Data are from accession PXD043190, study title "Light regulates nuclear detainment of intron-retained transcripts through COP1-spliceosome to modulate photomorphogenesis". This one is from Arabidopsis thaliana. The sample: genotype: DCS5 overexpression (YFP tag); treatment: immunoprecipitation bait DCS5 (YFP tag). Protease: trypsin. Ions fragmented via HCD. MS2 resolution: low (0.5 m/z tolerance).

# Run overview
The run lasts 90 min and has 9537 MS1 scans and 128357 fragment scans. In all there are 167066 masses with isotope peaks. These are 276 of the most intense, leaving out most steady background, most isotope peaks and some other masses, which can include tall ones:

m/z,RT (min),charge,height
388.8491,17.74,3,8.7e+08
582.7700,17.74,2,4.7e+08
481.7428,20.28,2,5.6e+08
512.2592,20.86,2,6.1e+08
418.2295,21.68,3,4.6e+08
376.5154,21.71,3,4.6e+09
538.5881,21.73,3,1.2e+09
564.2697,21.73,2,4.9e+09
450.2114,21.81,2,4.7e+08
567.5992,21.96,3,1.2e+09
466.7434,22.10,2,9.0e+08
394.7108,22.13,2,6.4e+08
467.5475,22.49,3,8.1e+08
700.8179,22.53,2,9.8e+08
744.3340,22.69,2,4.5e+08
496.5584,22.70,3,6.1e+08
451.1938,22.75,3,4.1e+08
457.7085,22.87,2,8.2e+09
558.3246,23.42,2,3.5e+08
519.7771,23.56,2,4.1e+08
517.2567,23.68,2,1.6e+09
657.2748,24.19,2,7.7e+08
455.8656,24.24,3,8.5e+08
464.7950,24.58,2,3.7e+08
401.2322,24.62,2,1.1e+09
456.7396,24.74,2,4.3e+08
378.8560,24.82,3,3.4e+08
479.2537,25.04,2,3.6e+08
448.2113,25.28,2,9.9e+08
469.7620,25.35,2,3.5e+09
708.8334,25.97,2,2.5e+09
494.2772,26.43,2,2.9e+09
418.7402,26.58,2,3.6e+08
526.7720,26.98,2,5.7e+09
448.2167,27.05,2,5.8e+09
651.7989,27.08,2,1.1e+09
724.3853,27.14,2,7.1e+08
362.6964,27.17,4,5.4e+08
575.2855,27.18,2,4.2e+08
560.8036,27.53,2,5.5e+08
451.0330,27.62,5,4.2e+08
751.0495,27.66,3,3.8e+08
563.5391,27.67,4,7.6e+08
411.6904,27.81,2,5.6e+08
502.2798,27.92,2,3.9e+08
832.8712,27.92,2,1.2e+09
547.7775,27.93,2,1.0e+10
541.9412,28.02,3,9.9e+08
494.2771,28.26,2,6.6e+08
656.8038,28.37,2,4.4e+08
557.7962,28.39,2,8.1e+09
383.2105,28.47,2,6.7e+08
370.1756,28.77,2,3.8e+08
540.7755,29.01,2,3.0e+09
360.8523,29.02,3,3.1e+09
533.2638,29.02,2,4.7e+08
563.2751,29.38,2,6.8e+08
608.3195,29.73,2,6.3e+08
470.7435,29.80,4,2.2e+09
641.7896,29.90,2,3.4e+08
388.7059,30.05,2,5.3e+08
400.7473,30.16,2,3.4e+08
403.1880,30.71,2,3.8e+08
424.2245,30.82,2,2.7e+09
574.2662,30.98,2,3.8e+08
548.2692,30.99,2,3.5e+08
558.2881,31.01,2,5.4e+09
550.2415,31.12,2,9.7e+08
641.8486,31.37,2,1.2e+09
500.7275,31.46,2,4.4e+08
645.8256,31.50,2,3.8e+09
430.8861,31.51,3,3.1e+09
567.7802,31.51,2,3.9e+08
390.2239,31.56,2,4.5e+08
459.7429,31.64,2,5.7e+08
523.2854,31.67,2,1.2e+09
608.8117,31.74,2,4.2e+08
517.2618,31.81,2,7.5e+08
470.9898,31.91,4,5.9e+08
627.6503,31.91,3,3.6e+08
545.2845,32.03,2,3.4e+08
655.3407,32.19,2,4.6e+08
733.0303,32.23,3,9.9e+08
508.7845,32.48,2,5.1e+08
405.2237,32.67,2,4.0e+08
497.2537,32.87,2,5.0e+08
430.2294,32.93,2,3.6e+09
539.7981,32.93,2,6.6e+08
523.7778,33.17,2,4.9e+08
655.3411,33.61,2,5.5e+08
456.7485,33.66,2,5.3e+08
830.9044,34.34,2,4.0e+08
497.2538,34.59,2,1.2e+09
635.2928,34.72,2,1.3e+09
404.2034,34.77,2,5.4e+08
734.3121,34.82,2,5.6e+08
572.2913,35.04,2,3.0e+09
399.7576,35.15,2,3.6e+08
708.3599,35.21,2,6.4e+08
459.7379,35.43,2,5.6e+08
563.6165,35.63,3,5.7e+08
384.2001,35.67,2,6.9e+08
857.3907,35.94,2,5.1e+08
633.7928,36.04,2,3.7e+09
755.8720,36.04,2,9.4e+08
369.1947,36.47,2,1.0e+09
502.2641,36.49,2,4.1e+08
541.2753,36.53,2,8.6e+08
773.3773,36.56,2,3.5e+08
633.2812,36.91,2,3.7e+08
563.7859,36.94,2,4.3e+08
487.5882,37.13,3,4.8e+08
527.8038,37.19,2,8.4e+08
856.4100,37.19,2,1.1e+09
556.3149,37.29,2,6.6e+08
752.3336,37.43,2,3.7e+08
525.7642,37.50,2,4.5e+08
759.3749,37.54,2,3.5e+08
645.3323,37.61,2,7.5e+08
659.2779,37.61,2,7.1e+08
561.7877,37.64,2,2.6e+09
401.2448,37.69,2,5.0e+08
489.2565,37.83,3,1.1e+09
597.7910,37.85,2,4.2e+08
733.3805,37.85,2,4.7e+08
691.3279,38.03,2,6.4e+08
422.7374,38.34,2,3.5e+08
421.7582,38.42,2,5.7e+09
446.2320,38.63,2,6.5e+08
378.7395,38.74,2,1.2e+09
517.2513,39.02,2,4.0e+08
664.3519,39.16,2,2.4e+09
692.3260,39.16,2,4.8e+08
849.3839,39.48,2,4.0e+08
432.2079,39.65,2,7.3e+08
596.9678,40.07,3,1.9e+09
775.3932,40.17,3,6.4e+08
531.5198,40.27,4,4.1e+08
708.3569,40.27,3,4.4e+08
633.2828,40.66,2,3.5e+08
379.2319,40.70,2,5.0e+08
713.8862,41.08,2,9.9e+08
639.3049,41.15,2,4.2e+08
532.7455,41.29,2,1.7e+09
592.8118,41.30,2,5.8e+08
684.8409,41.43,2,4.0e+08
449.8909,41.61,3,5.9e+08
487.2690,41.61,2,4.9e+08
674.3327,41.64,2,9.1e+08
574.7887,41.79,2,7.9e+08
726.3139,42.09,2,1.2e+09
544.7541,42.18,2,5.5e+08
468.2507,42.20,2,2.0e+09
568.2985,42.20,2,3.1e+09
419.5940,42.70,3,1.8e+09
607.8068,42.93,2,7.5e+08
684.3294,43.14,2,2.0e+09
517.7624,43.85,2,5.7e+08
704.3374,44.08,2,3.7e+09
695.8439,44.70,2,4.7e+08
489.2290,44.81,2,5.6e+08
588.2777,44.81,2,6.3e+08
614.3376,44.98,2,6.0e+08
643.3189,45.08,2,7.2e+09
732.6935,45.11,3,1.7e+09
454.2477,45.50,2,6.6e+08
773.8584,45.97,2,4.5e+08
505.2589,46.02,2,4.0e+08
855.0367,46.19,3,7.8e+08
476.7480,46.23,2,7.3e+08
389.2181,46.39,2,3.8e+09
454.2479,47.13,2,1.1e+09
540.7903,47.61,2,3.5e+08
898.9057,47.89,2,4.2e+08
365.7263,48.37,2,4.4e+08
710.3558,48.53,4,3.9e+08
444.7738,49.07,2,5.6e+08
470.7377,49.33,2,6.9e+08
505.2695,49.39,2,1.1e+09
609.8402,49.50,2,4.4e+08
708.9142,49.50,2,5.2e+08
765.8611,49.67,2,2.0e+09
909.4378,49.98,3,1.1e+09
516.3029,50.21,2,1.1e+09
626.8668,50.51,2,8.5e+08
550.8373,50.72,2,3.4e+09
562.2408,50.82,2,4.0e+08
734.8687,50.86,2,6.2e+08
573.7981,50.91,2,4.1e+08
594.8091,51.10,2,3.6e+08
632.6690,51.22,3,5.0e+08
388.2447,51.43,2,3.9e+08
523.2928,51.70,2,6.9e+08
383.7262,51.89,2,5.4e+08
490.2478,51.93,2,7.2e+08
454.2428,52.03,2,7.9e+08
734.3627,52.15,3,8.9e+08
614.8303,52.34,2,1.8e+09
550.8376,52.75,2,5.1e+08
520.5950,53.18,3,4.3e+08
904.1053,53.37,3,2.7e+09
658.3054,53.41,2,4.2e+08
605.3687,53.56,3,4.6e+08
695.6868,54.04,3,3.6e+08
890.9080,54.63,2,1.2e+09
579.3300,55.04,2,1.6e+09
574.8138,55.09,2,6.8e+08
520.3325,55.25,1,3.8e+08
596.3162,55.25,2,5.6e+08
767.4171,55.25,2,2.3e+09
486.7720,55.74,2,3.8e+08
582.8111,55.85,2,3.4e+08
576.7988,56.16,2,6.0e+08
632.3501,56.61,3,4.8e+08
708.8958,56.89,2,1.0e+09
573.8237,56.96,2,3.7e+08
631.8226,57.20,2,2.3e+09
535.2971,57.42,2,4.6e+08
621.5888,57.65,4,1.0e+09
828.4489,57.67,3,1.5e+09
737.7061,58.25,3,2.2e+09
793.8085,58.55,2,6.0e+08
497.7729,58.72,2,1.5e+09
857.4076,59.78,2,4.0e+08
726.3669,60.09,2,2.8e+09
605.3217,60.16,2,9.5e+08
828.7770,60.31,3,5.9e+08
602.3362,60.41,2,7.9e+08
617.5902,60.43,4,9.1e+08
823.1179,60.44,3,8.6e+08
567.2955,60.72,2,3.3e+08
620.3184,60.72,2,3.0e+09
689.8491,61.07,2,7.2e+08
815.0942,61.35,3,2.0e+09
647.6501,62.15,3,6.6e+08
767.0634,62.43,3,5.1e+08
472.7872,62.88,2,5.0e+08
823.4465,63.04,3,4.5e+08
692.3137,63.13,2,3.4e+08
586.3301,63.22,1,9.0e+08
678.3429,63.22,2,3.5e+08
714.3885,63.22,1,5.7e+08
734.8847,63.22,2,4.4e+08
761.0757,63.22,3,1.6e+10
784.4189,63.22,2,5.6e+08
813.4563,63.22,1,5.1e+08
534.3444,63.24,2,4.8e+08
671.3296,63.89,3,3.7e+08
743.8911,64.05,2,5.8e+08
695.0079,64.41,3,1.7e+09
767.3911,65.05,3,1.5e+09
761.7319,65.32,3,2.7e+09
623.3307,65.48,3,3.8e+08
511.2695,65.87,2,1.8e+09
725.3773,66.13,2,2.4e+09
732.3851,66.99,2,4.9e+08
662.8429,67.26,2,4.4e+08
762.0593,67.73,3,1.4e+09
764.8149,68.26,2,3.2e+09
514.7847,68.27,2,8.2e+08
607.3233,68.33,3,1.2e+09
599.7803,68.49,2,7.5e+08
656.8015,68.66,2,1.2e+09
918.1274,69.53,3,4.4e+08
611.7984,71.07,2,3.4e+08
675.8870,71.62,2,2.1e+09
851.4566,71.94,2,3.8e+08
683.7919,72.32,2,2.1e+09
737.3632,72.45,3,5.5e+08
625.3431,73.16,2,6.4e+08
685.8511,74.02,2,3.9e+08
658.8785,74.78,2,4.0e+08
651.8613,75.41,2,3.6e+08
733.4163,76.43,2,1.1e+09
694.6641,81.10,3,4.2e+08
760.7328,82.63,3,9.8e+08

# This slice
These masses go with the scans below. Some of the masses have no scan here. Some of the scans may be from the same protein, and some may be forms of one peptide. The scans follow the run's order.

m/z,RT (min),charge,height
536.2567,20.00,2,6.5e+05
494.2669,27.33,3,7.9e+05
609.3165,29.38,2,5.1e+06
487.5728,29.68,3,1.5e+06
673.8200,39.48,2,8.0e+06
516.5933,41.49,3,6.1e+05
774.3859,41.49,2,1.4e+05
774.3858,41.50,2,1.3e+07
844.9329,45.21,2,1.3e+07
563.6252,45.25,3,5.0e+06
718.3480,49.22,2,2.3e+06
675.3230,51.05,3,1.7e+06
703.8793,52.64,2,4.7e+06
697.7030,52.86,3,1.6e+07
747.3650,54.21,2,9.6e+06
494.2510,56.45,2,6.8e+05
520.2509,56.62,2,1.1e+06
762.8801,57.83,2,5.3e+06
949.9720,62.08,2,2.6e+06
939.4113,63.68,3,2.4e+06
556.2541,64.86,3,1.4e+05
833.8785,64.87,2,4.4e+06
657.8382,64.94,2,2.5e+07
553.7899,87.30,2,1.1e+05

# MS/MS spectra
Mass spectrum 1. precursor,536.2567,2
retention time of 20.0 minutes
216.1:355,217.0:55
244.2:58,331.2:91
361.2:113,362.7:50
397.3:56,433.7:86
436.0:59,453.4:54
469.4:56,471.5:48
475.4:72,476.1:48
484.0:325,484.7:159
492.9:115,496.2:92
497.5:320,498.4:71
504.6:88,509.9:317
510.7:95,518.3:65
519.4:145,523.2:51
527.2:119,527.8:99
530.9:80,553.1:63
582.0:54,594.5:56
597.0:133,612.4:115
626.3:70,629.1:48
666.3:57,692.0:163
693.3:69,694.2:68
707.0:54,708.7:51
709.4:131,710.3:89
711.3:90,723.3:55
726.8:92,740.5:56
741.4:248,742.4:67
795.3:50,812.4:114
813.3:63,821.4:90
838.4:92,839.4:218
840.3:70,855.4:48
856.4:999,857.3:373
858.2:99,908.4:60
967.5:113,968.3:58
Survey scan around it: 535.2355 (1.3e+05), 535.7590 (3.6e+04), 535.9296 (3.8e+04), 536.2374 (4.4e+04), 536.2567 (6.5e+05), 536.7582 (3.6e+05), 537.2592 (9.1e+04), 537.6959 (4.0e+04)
Assignments: 361.2 y3, 612.4 y5, 741.4 y6, 856.4 y7, 492.9 y8^2, 216.1 b2, 331.2 b3, 711.3 b6, 812.4 b7, 723.3 y6-H2O, 838.4 y7-H2O, 839.4 y7-NH3, 967.5 y8-NH3, 484.0 y8-H2O^2, 693.3 b6-H2O, 795.3 b7-NH3, 908.4 b8-NH3, 527.2 prec-H2O^2, 742.4 y6 isotope, 813.3 b7 isotope, 840.3 y7-NH3 isotope, 857.3 y7 isotope, 968.3 y8-NH3 isotope
Candidate peptides:
1. SQDENHTIK - confident, 99%

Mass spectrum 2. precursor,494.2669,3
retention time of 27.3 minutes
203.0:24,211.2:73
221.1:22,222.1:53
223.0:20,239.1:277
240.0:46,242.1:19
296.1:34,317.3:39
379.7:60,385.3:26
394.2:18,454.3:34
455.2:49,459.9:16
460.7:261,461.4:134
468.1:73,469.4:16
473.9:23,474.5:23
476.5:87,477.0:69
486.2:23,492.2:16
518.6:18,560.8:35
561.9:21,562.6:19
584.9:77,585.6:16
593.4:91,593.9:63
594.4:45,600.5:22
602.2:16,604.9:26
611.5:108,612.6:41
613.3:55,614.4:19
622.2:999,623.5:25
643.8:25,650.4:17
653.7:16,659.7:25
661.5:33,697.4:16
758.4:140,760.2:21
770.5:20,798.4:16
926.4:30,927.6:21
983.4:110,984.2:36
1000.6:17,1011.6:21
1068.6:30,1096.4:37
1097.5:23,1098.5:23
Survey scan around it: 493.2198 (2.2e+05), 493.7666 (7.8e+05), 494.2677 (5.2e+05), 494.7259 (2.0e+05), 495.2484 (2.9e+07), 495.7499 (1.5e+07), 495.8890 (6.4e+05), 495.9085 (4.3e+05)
Assignments: 317.3 y3, 593.4 y11^2, 622.2 y12^2, 460.7 y13^3, 239.1 b2, 296.1 b3, 611.5 b12^2, 221.1 b2-H2O, 211.2 a2
Candidate peptides:
1. THGPGDRTLTQGLK - confident, 99%

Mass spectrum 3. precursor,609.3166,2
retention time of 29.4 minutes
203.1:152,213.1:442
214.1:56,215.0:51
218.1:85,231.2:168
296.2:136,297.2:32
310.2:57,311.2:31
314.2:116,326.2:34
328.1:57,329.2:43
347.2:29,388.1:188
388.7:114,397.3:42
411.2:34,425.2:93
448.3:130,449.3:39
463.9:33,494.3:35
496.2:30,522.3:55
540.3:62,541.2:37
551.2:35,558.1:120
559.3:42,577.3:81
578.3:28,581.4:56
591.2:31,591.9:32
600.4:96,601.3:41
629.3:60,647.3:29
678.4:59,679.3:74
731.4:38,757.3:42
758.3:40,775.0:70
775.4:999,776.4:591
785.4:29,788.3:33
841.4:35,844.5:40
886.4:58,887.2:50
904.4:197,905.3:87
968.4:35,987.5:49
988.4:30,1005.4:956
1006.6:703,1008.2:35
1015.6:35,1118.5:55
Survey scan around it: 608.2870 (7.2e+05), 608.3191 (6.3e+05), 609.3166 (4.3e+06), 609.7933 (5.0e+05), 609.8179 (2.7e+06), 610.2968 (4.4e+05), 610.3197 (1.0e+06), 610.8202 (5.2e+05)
Assignments: 231.2 y2, 775.4 y7, 388.1 y7^2, 1005.4 y9, 1118.5 y10, 213.1 b2, 328.1 b3, 788.3 b7, 629.3 y6-NH3, 757.3 y7-H2O, 310.2 b3-H2O, 425.2 b4-H2O, 841.4 b8-H2O, 600.4 prec-H2O^2, 776.4 y7 isotope, 1006.6 y9 isotope
Candidate peptides:
1. VLDDESEAKVL - confident, 99%

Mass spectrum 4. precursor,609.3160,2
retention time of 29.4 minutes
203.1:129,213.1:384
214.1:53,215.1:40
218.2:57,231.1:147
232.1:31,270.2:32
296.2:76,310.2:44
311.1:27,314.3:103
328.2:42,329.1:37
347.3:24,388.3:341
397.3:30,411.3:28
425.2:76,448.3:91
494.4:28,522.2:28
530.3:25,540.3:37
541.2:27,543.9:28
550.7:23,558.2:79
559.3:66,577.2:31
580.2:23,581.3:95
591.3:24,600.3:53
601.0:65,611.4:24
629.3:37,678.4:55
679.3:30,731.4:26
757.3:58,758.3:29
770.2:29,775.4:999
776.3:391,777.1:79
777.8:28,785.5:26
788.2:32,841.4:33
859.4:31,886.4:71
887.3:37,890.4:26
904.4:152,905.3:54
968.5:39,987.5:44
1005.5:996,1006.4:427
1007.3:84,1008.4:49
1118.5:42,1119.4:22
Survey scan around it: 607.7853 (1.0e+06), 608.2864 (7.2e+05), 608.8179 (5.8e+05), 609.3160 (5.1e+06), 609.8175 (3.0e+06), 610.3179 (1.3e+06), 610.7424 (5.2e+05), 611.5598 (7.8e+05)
Same precursor as scan 3 and at about the same time. The peaks in common include scan 3's b2, b3, y2, y7, y7^2, y9 and y10.
Assignments: 231.1 y2, 775.4 y7, 388.3 y7^2, 890.4 y8, 1005.5 y9, 1118.5 y10, 213.1 b2, 328.2 b3, 859.4 b8, 629.3 y6-NH3, 757.3 y7-H2O, 310.2 b3-H2O, 425.2 b4-H2O, 770.2 b7-H2O, 841.4 b8-H2O, 600.3 prec-H2O^2, 776.3 y7 isotope, 1006.4 y9 isotope, 1119.4 y10 isotope
Candidate peptides:
1. VLDDESEAKVL - confident, 99%

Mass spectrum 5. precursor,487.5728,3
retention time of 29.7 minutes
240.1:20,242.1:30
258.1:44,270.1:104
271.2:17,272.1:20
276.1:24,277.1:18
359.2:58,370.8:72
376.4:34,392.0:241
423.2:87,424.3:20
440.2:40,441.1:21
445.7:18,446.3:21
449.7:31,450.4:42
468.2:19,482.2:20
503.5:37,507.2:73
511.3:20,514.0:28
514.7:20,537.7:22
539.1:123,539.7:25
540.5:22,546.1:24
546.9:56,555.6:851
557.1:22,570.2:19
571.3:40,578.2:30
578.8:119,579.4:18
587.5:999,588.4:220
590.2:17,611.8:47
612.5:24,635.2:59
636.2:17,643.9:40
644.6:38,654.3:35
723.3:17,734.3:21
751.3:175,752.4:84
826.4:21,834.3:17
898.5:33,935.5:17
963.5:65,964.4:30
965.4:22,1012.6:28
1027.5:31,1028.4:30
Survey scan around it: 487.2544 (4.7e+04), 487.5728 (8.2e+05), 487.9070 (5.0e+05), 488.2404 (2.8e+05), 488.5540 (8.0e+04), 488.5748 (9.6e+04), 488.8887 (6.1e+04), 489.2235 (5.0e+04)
Assignments: 276.1 y2, 423.2 y3, 635.2 y5, 734.3 y6, 539.1 y9^2, 587.5 y10^2, 392.0 y10^3, 643.9 y11^2, 571.3 b6, 826.4 b8, 258.1 y2-H2O, 270.1 b3-H2O or y4^2, 424.3 y3 isotope, 636.2 y5 isotope
Candidate peptides:
1. SSIPADRVPDM[Oxidation]EK - confident, 99%

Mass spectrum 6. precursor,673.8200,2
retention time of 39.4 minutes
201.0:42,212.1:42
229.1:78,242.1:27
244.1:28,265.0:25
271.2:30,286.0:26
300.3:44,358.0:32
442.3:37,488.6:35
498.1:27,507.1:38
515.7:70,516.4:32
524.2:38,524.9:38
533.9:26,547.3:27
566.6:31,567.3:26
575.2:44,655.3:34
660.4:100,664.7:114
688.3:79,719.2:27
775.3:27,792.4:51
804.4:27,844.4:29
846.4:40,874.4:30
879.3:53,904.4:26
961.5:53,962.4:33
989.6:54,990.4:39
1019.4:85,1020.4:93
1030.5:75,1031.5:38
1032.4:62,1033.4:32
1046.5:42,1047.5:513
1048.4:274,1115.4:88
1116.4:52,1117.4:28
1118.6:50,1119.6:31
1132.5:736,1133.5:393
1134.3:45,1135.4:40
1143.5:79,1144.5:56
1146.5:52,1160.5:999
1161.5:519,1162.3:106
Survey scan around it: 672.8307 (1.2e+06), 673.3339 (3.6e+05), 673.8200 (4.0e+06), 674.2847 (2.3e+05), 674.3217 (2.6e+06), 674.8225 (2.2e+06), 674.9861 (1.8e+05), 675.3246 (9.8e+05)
Assignments: 300.3 y3, 874.4 y8, 989.6 y9, 1118.6 y10, 229.1 b2, 358.0 b3, 792.4 b6, 879.3 b7, 1047.5 b9, 1160.5 b10, 212.1 b2-NH3, 775.3 b6-NH3, 1030.5 b9-NH3, 1143.5 b10-NH3, 201.0 a2, 1019.4 a9, 1132.5 a10, 664.7 prec-H2O^2, 990.4 y9 isotope, 1031.5 b9-NH3 isotope, 1048.4 b9 isotope, 1119.6 y10 isotope, 1144.5 b10-NH3 isotope, 1161.5 b10 isotope
Candidate peptides:
1. NNEDYRSPAIPA - confident, 99%

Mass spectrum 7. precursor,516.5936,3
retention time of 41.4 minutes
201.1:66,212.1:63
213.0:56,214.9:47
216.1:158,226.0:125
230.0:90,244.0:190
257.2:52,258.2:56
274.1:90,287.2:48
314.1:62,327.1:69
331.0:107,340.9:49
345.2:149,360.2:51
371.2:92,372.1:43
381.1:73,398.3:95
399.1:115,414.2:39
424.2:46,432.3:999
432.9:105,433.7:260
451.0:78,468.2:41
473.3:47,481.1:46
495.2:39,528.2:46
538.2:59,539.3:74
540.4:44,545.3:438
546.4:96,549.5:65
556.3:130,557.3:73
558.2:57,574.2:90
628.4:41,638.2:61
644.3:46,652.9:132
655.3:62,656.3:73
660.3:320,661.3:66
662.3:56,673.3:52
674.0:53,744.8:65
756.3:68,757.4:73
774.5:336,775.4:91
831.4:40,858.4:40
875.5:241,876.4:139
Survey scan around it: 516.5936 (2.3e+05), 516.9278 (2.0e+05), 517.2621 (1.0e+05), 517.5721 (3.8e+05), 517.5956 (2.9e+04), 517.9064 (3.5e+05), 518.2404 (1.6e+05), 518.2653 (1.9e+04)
Assignments: 274.1 y2, 345.2 y3, 432.3 y4, 545.3 y5, 660.3 y6, 774.5 y7, 875.5 y8, 652.9 y13^2, 244.0 b2, 574.2 b6, 673.3 b7, 414.2 y4-H2O, 226.0 b2-H2O, 399.1 b4-NH3, 556.3 b6-H2O, 655.3 b7-H2O, 216.1 a2, 546.4 y5 isotope, 661.3 y6 isotope, 775.4 y7 isotope, 876.4 y8 isotope
Candidate peptides:
1. NETATGVTNDISAVR - confident, 99%

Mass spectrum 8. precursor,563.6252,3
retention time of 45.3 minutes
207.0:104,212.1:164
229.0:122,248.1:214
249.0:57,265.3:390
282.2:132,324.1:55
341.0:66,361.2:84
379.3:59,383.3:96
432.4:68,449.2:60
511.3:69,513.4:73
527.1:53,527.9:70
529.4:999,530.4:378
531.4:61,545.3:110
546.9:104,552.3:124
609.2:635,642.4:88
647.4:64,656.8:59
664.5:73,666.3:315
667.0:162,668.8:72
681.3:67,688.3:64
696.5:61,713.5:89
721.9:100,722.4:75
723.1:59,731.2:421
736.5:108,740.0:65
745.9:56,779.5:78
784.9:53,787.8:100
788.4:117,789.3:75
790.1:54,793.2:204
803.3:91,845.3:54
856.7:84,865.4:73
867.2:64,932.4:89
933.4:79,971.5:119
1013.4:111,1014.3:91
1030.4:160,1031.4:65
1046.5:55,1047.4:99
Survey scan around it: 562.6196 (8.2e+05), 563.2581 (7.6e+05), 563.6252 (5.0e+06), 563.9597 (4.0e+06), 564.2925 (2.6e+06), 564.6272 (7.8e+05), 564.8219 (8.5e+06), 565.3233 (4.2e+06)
Compared with scan 6, the neutral mass is about 342.23 Da heavier. Recurring here: that scan's b2 and b9. Moved by the same mass: scan 6's y3 to 642.4 (y6 here).
Assignments: 248.1 y2, 361.2 y3, 432.4 y4, 529.4 y5, 265.3 y5^2, 642.4 y6, 713.5 y7, 449.2 y9^2, 609.2 y11^2, 666.3 y12^2, 731.2 y13^2, 788.4 y14^2, 229.0 b2, 1047.4 b9, 511.3 y5-H2O, 212.1 b2-NH3, 341.0 b3-NH3, 530.4 y5 isotope
Candidate peptides:
1. NNEDYRSPAIPALTK - confident, 99%

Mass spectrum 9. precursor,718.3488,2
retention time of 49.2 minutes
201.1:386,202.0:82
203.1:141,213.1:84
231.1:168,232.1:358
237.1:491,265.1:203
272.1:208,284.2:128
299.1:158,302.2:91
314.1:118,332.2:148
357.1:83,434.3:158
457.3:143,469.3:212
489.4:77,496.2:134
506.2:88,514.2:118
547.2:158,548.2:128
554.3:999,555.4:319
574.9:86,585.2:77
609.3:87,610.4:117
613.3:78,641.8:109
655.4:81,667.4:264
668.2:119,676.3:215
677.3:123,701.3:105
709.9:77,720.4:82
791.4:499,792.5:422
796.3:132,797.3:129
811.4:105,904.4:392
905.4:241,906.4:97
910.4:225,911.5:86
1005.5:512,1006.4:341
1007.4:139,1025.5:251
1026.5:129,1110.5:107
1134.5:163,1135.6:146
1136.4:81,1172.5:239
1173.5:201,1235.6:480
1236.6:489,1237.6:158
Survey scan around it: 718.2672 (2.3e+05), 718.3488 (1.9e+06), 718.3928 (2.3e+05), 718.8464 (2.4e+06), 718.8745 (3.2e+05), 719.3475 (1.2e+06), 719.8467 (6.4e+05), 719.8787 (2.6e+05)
Assignments: 232.1 y2, 434.3 y4, 547.2 y5, 676.3 y6, 791.4 y7, 904.4 y8, 1005.5 y9, 1134.5 y10, 1235.6 y11, 201.1 b2, 302.2 b3, 284.2 b3-H2O, 514.2 b5-H2O, 677.3 y6 isotope, 905.4 y8 isotope, 1006.4 y9 isotope, 1135.6 y10 isotope
Candidate peptides:
1. TVTETIDEISDGR - confident, 99%

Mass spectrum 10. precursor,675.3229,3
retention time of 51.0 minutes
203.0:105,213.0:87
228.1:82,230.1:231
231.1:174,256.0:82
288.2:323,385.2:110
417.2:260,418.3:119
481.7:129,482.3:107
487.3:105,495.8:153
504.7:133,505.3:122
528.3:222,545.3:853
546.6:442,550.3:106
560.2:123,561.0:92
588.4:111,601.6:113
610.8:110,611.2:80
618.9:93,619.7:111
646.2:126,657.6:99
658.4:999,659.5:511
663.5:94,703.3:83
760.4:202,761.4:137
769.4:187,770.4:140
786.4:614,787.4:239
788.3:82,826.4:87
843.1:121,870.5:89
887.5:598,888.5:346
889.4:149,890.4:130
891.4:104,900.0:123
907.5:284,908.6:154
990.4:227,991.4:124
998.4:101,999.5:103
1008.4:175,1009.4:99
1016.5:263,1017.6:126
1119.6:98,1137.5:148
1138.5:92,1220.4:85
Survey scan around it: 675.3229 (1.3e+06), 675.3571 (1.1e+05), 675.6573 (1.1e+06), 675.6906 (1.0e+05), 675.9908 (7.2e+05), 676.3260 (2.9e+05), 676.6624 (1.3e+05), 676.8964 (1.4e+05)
Assignments: 288.2 y2, 417.2 y3, 545.3 y4, 658.4 y5, 786.4 y6, 887.5 y7, 1016.5 y8, 646.2 b6, 703.3 b7, 760.4 b8, 907.5 b9, 1008.4 b10, 504.7 b10^2, 1137.5 b11, 619.7 b12^2, 528.3 y4-NH3, 870.5 y7-NH3, 999.5 y8-NH3, 385.2 b4-H2O, 990.4 b10-H2O, 495.8 b10-H2O^2, 560.2 b11-H2O^2, 610.8 b12-H2O^2, 659.5 y5 isotope, 787.4 y6 isotope, 888.5 y7 isotope, 908.6 b9 isotope, 991.4 b10-H2O isotope, 1009.4 b10 isotope, 1017.6 y8 isotope, 1138.5 b11 isotope
Candidate peptides:
1. N[Deamidated]GTEKDGGFTETQLQELR - fairly confident, 90%

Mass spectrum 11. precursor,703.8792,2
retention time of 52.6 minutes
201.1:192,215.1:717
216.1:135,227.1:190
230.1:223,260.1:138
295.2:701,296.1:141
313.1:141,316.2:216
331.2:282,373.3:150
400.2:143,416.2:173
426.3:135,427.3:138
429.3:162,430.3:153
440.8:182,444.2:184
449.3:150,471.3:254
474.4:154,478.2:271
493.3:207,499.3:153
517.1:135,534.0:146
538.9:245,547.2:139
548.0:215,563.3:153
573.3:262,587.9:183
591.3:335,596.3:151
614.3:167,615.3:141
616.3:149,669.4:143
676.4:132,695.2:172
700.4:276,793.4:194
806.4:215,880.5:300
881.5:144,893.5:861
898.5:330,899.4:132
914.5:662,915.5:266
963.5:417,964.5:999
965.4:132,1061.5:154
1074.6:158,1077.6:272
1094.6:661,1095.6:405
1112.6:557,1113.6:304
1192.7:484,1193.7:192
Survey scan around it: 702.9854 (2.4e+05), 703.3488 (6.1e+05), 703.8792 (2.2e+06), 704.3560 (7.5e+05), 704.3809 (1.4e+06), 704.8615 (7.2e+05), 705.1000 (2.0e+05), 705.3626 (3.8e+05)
Assignments: 295.2 y2, 493.3 y4, 793.4 y7, 963.5 y9, 1192.7 y11, 215.1 b2, 316.2 b3, 444.2 b4, 614.3 b6, 914.5 b9, 1112.6 b11, 1074.6 y10-NH3, 426.3 b4-H2O, 427.3 b4-NH3, 596.3 b6-H2O, 1094.6 b11-H2O, 416.2 a4, 695.2 prec-H2O^2, 915.5 b9 isotope, 1095.6 b11-H2O isotope, 1113.6 b11 isotope, 1193.7 y11 isotope
Candidate peptides:
1. TLTQGLKGDPTYL - confident, 99%

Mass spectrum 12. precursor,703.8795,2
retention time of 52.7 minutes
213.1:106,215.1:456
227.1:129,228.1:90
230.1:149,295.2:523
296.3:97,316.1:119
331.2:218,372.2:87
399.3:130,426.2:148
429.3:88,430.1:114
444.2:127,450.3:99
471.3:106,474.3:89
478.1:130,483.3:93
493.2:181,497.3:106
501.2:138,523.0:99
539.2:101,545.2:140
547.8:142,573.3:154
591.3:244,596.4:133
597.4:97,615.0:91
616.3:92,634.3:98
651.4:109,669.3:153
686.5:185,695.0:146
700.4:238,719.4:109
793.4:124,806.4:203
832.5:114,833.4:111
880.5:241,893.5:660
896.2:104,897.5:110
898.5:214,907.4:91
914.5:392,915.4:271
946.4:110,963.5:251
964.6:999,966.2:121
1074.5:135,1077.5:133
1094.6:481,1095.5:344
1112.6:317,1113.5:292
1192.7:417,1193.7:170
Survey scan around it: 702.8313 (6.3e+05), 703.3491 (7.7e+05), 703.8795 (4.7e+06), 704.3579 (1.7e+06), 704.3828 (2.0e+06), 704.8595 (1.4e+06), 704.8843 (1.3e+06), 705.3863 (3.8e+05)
The same precursor as scan 11 and at about the same time. The peaks in common include that scan's b4, b9, b11, y2, y4, y7, y9 and y11.
Assignments: 295.2 y2, 493.2 y4, 793.4 y7, 963.5 y9, 1192.7 y11, 215.1 b2, 316.1 b3, 444.2 b4, 501.2 b5, 914.5 b9, 1112.6 b11, 946.4 y9-NH3, 1074.5 y10-NH3, 426.2 b4-H2O, 483.3 b5-H2O, 596.4 b6-H2O, 897.5 b9-NH3, 1094.6 b11-H2O, 695.0 prec-H2O^2, 915.4 b9 isotope, 1095.5 b11-H2O isotope, 1193.7 y11 isotope
Candidate peptides:
1. TLTQGLKGDPTYL - confident, 99%

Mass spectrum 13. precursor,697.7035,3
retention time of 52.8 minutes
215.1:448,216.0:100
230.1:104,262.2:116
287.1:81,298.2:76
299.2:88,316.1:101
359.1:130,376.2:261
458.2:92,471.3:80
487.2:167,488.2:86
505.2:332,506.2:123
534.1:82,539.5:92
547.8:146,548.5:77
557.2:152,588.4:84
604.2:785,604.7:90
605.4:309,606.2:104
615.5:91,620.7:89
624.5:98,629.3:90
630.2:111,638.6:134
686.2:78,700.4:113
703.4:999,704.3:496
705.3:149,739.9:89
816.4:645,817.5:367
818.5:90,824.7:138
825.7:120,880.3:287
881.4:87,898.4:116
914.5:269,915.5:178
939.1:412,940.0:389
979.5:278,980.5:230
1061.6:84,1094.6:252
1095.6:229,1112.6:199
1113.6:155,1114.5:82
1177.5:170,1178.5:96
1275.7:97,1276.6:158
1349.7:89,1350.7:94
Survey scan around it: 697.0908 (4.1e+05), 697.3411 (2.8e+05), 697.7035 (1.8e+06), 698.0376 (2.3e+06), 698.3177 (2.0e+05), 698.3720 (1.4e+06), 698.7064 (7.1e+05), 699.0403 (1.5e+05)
Relative to scan 12, the neutral mass is about 684.34 Da heavier. Recurring here: scan 12's b2, b3, b9 and b11. Moved by the same mass: scan 12's y2 to 979.5 (y8 here), y4 to 1177.5 (y10 here).
Assignments: 262.2 y2, 376.2 y3, 505.2 y4, 604.2 y5, 703.4 y6, 816.4 y7, 979.5 y8, 1177.5 y10, 1349.7 y12, 739.9 y13^2, 824.7 y15^2, 939.1 y17^2, 215.1 b2, 316.1 b3, 914.5 b9, 1112.6 b11, 557.2 b11^2, 1275.7 b12, 487.2 y4-H2O, 298.2 b3-H2O, 1094.6 b11-H2O, 547.8 b11-H2O^2, 548.5 b11-NH3^2, 629.3 b12-H2O^2, 704.3 y6 isotope, 817.5 y7 isotope, 1113.6 b11 isotope, 1178.5 y10 isotope, 1350.7 y12 isotope
Candidate peptides:
1. TLTQGLKGDPTYLVVENDK - confident, 99%

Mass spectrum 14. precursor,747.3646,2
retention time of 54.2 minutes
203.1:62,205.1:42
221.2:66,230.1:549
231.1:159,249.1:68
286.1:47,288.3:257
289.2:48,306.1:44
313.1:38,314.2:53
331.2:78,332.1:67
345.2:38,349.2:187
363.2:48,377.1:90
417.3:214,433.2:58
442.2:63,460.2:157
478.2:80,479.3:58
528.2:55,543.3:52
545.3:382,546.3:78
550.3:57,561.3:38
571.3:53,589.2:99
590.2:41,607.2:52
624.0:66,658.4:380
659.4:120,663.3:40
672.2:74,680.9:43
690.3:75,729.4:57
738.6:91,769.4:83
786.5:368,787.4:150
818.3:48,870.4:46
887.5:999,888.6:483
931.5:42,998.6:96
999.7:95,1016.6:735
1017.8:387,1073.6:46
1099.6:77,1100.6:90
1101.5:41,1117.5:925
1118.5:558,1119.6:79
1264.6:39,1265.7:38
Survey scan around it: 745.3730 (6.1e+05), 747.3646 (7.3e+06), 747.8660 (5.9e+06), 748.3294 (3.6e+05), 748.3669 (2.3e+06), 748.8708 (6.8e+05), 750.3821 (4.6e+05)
Relative to scan 10, this peptide measures about 530.23 Da lighter. Shared peaks include scan 10's y2, y3, y4, y5, y6, y7 and y8. Shifted by that mass: that scan's b8 to 230.1 (b3 here), b9 to 377.1 (b4 here), b10 to 478.2 (b5 here), b11 to 607.2 (b6 here).
Assignments: 288.3 y2, 417.3 y3, 545.3 y4, 658.4 y5, 786.5 y6, 887.5 y7, 1016.6 y8, 1117.5 y9, 1264.6 y10, 230.1 b3, 377.1 b4, 478.2 b5, 607.2 b6, 769.4 y6-NH3, 870.4 y7-NH3, 998.6 y8-H2O, 1099.6 y9-H2O, 1100.6 y9-NH3, 460.2 b5-H2O, 589.2 b6-H2O, 818.3 b8-H2O, 931.5 b9-H2O, 349.2 a4, 738.6 prec-H2O^2, 546.3 y4 isotope, 590.2 b6-H2O isotope, 659.4 y5 isotope, 787.4 y6 isotope, 888.6 y7 isotope, 1017.8 y8 isotope, 1101.5 y9-NH3 isotope, 1118.5 y9 isotope, 1265.7 y10 isotope
Candidate peptides:
1. DGGFTETQLQELR - confident, 99%

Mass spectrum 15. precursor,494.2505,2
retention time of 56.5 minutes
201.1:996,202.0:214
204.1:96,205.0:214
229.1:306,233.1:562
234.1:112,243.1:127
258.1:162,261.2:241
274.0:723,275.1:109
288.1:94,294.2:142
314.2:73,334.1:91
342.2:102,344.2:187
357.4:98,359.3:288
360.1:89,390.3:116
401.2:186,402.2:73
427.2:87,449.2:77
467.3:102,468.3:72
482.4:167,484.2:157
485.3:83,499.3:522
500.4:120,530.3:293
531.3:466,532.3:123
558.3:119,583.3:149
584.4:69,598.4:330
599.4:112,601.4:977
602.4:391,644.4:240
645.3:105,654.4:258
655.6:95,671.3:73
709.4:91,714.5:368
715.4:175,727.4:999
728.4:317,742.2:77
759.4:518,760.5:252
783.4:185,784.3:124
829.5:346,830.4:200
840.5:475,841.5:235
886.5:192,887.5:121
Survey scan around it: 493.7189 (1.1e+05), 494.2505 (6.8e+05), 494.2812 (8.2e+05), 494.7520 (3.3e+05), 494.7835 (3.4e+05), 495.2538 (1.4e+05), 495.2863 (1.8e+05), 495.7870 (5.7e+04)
Assignments: none
Candidate peptides: unknown

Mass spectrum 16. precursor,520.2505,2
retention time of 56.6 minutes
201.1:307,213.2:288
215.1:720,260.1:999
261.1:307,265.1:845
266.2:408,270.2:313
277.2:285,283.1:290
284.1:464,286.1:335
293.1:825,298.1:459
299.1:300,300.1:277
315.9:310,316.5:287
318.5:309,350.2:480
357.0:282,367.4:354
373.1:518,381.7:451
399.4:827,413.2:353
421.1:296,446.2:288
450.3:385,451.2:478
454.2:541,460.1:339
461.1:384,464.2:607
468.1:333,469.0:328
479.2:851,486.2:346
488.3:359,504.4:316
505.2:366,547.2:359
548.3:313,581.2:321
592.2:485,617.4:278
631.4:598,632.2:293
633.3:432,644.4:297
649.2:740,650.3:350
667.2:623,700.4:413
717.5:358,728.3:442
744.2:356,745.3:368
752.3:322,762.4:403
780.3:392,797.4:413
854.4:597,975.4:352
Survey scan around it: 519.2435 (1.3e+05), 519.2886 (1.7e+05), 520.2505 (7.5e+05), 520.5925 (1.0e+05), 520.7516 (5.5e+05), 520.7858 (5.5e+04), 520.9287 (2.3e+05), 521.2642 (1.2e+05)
Assignments: 260.1 y3, 373.1 y4, 293.1 b2, 350.2 b3, 479.2 b4, 667.2 b6, 780.3 b7, 461.1 b4-H2O, 265.1 a2
Candidate peptides:
1. YEGESTLAGL - confident, 98%

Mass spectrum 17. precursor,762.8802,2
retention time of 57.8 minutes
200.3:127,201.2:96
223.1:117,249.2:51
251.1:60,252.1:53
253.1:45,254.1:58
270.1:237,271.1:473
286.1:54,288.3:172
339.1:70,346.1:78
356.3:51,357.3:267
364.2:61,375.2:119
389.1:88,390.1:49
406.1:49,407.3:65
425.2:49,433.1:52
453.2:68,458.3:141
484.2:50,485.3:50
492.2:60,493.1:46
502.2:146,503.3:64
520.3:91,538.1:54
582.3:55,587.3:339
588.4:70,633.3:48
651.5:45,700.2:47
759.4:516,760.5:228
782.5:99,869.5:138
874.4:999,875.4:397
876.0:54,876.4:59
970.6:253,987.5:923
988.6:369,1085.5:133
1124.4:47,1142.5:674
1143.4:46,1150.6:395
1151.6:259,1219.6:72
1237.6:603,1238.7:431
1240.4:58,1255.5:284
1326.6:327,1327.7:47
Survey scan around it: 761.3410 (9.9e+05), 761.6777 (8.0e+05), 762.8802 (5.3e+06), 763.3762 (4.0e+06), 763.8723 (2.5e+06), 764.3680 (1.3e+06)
Assignments: 458.3 y4, 587.3 y5, 759.4 y7, 874.4 y8, 987.5 y9, 1150.6 y10, 1237.6 y11, 375.2 b4, 538.1 b5, 1124.4 b11, 970.6 y9-NH3, 270.1 b3-H2O, 357.3 b4-H2O, 520.3 b5-H2O, 633.3 b6-H2O, 288.3 y2 or b3, 588.4 y5 isotope, 760.5 y7 isotope, 875.4 y8 isotope, 988.6 y9 isotope, 1151.6 y10 isotope, 1238.7 y11 isotope
Candidate peptides:
1. SSISYIDGDEGILR - confident, 99%

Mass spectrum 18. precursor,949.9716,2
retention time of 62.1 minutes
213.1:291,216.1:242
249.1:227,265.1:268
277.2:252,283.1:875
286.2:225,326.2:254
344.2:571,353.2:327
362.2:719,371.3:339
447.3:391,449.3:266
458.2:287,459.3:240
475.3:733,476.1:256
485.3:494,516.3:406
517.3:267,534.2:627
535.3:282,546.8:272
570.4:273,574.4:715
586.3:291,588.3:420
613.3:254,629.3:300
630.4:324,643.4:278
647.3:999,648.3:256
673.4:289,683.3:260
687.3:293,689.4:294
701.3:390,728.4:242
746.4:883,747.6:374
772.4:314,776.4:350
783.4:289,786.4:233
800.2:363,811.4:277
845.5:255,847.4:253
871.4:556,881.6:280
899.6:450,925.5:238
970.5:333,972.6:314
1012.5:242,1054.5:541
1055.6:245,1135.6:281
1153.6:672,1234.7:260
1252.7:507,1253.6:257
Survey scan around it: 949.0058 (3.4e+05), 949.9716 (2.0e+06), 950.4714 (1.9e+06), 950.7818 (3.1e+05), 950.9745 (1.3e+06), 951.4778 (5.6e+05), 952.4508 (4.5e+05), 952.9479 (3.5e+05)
Assignments: 283.1 y2, 811.4 y7, 925.5 y8, 1054.5 y9, 1153.6 y10, 1252.7 y11, 683.3 y12^2, 371.3 b4, 534.2 b5, 647.3 b6, 746.4 b7, 845.5 b8, 265.1 y2-H2O, 449.3 y4-H2O, 1135.6 y10-H2O, 1234.7 y11-H2O, 353.2 b4-H2O, 516.3 b5-H2O, 629.3 b6-H2O, 728.4 b7-H2O, 535.3 b5 isotope, 648.3 b6 isotope, 747.6 b7 isotope, 1055.6 y9 isotope, 1253.6 y11 isotope
Candidate peptides:
1. GDPTYLVVENDKTLATY - confident, 99%

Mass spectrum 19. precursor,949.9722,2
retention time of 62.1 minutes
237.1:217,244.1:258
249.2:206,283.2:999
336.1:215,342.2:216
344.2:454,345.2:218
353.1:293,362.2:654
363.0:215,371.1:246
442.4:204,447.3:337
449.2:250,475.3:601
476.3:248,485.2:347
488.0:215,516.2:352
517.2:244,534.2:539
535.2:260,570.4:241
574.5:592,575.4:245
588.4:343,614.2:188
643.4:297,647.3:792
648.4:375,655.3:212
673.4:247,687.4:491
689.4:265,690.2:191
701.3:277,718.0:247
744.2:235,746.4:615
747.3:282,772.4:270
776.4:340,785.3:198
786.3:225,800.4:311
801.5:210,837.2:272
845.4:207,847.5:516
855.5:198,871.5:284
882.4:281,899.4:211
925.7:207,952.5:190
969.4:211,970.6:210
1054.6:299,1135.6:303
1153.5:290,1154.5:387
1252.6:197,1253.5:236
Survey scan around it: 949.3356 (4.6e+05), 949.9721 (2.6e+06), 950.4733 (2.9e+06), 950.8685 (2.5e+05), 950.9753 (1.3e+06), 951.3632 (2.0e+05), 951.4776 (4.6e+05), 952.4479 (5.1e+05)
The same precursor as scan 18 and at about the same time. Recurring here: that scan's b5, b6, b7, b8, y2, y9, y10 and y11.
Assignments: 283.2 y2, 1054.6 y9, 1153.5 y10, 1252.6 y11, 371.1 b4, 534.2 b5, 647.3 b6, 746.4 b7, 845.4 b8, 336.1 y3-H2O, 449.2 y4-H2O, 353.1 b4-H2O, 516.2 b5-H2O, 535.2 b5 isotope, 648.4 b6 isotope, 747.3 b7 isotope
Candidate peptides:
1. GDPTYLVVENDKTLATY - fairly confident, 90%

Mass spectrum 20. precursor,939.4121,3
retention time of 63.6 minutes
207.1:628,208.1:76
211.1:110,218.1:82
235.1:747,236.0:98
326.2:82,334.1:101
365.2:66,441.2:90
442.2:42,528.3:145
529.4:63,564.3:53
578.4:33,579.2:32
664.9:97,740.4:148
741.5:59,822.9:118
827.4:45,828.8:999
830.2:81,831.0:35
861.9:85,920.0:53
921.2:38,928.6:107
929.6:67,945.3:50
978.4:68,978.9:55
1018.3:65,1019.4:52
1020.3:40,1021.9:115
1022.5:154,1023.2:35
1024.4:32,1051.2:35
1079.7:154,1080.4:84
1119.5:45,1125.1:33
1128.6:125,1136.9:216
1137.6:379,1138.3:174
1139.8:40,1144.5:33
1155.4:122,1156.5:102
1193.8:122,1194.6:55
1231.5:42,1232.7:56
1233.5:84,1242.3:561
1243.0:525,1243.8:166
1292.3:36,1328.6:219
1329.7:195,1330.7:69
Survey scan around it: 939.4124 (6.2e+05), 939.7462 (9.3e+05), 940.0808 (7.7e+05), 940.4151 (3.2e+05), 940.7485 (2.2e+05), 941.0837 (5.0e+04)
Assignments: 218.1 y2, 365.2 y3, 528.3 y4, 740.4 y6, 827.4 y7, 928.6 y8, 1144.5 y10, 1231.5 y11, 1328.6 y12, 664.9 y12^2, 920.0 y16^2, 1021.9 y18^2, 1079.7 y19^2, 1136.9 y20^2, 1193.8 y21^2, 1242.3 y22^2, 828.8 y22^3, 235.1 b2, 334.1 b3, 978.4 b9, 207.1 a2, 1233.5 y22-NH3^2 or y22-H2O^2, 529.4 y4 isotope, 741.5 y6 isotope, 929.6 y8 isotope, 1329.7 y12 isotope
Candidate peptides:
1. SFVPIDDGFEEDHPSTDTSPDYFAK - confident, 99%

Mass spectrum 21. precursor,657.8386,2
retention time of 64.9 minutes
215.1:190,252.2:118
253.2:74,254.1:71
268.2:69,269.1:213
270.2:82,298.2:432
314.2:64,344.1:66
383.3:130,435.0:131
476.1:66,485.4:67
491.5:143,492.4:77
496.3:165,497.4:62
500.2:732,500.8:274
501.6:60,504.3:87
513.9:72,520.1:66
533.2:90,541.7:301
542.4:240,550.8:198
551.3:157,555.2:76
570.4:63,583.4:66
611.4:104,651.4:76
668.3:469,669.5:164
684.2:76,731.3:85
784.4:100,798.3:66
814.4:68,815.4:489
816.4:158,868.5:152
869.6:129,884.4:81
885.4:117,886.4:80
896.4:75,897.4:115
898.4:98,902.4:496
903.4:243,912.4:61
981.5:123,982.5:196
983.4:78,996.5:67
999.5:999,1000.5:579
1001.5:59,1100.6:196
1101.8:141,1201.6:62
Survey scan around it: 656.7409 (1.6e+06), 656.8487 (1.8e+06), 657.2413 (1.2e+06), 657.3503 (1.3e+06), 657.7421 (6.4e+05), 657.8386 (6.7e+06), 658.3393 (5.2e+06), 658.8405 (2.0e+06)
Assignments: 269.1 y2, 383.3 y3, 496.3 y4, 611.4 y5, 668.3 y6, 815.4 y7, 902.4 y8, 999.5 y9, 1100.6 y10, 550.8 y10^2, 1201.6 y11, 215.1 b2, 252.2 y2-NH3, 651.4 y6-NH3, 798.3 y7-NH3, 884.4 y8-H2O, 885.4 y8-NH3, 981.5 y9-H2O, 982.5 y9-NH3, 541.7 y10-H2O^2, 298.2 b3-H2O, 500.2 b5 or y9^2, 497.4 y4 isotope, 669.5 y6 isotope, 816.4 y7 isotope, 886.4 y8-NH3 isotope, 903.4 y8 isotope, 983.4 y9-NH3 isotope, 1000.5 y9 isotope, 1101.8 y10 isotope
Candidate peptides:
1. LTTPSFGDLNHL - confident, 99%

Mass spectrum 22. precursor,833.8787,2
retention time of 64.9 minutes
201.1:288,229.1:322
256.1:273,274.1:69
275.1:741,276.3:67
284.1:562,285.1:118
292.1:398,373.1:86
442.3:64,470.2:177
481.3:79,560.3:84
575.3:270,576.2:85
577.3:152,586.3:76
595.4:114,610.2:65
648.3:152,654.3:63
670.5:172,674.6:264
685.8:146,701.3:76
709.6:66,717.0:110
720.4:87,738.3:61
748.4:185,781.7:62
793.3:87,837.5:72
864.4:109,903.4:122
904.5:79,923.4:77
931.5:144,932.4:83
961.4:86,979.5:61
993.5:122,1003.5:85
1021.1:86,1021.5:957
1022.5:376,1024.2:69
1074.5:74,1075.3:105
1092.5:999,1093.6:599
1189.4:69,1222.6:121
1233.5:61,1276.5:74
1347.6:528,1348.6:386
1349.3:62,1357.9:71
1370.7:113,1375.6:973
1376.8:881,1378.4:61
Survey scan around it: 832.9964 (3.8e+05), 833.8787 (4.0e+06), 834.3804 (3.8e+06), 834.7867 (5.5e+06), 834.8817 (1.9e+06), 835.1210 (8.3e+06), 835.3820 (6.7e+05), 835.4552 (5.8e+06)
Assignments: 292.1 y2, 575.3 y4, 1222.6 y10, 229.1 b2, 748.4 b6, 1021.5 b9, 1092.5 b10, 595.4 b11^2, 1375.6 b12, 274.1 y2-H2O, 275.1 y2-NH3, 1003.5 b9-H2O, 1074.5 b10-H2O, 201.1 a2, 720.4 a6, 993.5 a9, 576.2 y4 isotope, 1022.5 b9 isotope, 1093.6 b10 isotope, 1376.8 b12 isotope
Candidate peptides:
1. VETDFRTGDAPWWS - confident, 99%

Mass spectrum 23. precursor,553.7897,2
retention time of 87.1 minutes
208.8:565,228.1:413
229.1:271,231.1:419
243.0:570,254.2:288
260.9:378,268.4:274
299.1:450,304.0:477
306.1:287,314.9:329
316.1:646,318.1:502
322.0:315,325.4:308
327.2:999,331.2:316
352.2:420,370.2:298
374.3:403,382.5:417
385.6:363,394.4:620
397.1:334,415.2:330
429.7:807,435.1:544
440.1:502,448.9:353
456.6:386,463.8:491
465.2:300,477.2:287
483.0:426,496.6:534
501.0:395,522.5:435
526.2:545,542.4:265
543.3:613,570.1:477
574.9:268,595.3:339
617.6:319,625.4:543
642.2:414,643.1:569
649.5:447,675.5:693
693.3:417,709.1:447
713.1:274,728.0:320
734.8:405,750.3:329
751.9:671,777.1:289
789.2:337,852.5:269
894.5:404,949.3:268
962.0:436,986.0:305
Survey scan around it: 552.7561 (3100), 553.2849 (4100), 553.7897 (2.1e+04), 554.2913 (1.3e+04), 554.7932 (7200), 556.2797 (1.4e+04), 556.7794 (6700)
Assignments: 231.1 y2, 318.1 y3, 465.2 y4, 693.3 y6, 228.1 b2, 299.1 b3, 543.3 b5, 642.2 b6, 789.2 b7
Candidate peptides:
1. NLADEVFSIV - confident, 99%

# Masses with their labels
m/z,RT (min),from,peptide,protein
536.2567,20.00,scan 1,SQDENHTIK,AGT1
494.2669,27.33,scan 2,THGPGDRTLTQGLK,petC
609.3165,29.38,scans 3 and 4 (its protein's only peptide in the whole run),VLDDESEAKVL,PEX22 (rests on one peptide)
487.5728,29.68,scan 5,SSIPADRVPDM[Oxidation]EK,petC
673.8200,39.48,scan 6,NNEDYRSPAIPA,AGT1
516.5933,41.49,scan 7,NETATGVTNDISAVR,AGT1
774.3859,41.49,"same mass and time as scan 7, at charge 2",NETATGVTNDISAVR,AGT1
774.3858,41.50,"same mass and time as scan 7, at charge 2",NETATGVTNDISAVR,AGT1
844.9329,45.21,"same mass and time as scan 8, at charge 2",NNEDYRSPAIPALTK,AGT1
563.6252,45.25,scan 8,NNEDYRSPAIPALTK,AGT1
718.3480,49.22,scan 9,TVTETIDEISDGR,STN7
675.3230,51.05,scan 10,N[Deamidated]GTEKDGGFTETQLQELR,STN7
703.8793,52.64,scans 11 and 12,TLTQGLKGDPTYL,petC
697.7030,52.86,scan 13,TLTQGLKGDPTYLVVENDK,petC
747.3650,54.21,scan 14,DGGFTETQLQELR,STN7
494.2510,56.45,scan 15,unknown,-
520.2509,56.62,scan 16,YEGESTLAGL,STN7
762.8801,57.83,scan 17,SSISYIDGDEGILR,CSY3 (or a close relative)
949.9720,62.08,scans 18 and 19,GDPTYLVVENDKTLATY,petC
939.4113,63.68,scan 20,SFVPIDDGFEEDHPSTDTSPDYFAK,UGT74D1
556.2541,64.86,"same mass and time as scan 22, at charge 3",VETDFRTGDAPWWS,petC
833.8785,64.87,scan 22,VETDFRTGDAPWWS,petC
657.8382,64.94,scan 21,LTTPSFGDLNHL,TUBB3 (or a close relative)
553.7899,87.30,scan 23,NLADEVFSIV,CSY3

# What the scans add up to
- Scans 1, 6, 7 and 8: 4 peptides of Serine--glyoxylate aminotransferase (AGT1, Q56YA5). These scans cover residues 31-45, 131-139 and 146-160 of its 401 residues.
- Scans 2, 5, 11, 12, 13, 18, 19 and 22: 6 peptides of Cytochrome b6-f complex iron-sulfur subunit, chloroplastic (petC, Q9ZR03). These scans cover residues 52-64, 121-151 and 216-229 of its 229 residues.
- Scans 9, 10, 14 and 16: 4 peptides of Serine/threonine-protein kinase STN7, chloroplastic (STN7, Q9S713). These scans cover residues 215-224, 492-509 and 537-549 of its 562 residues.
- Scans 17 and 23: 2 peptides of Citrate synthase 3, peroxisomal (CSY3, Q9SJH7). These scans cover residues 102-115 and 373-382 of its 509 residues. 1 of the peptides could also come from a close relative.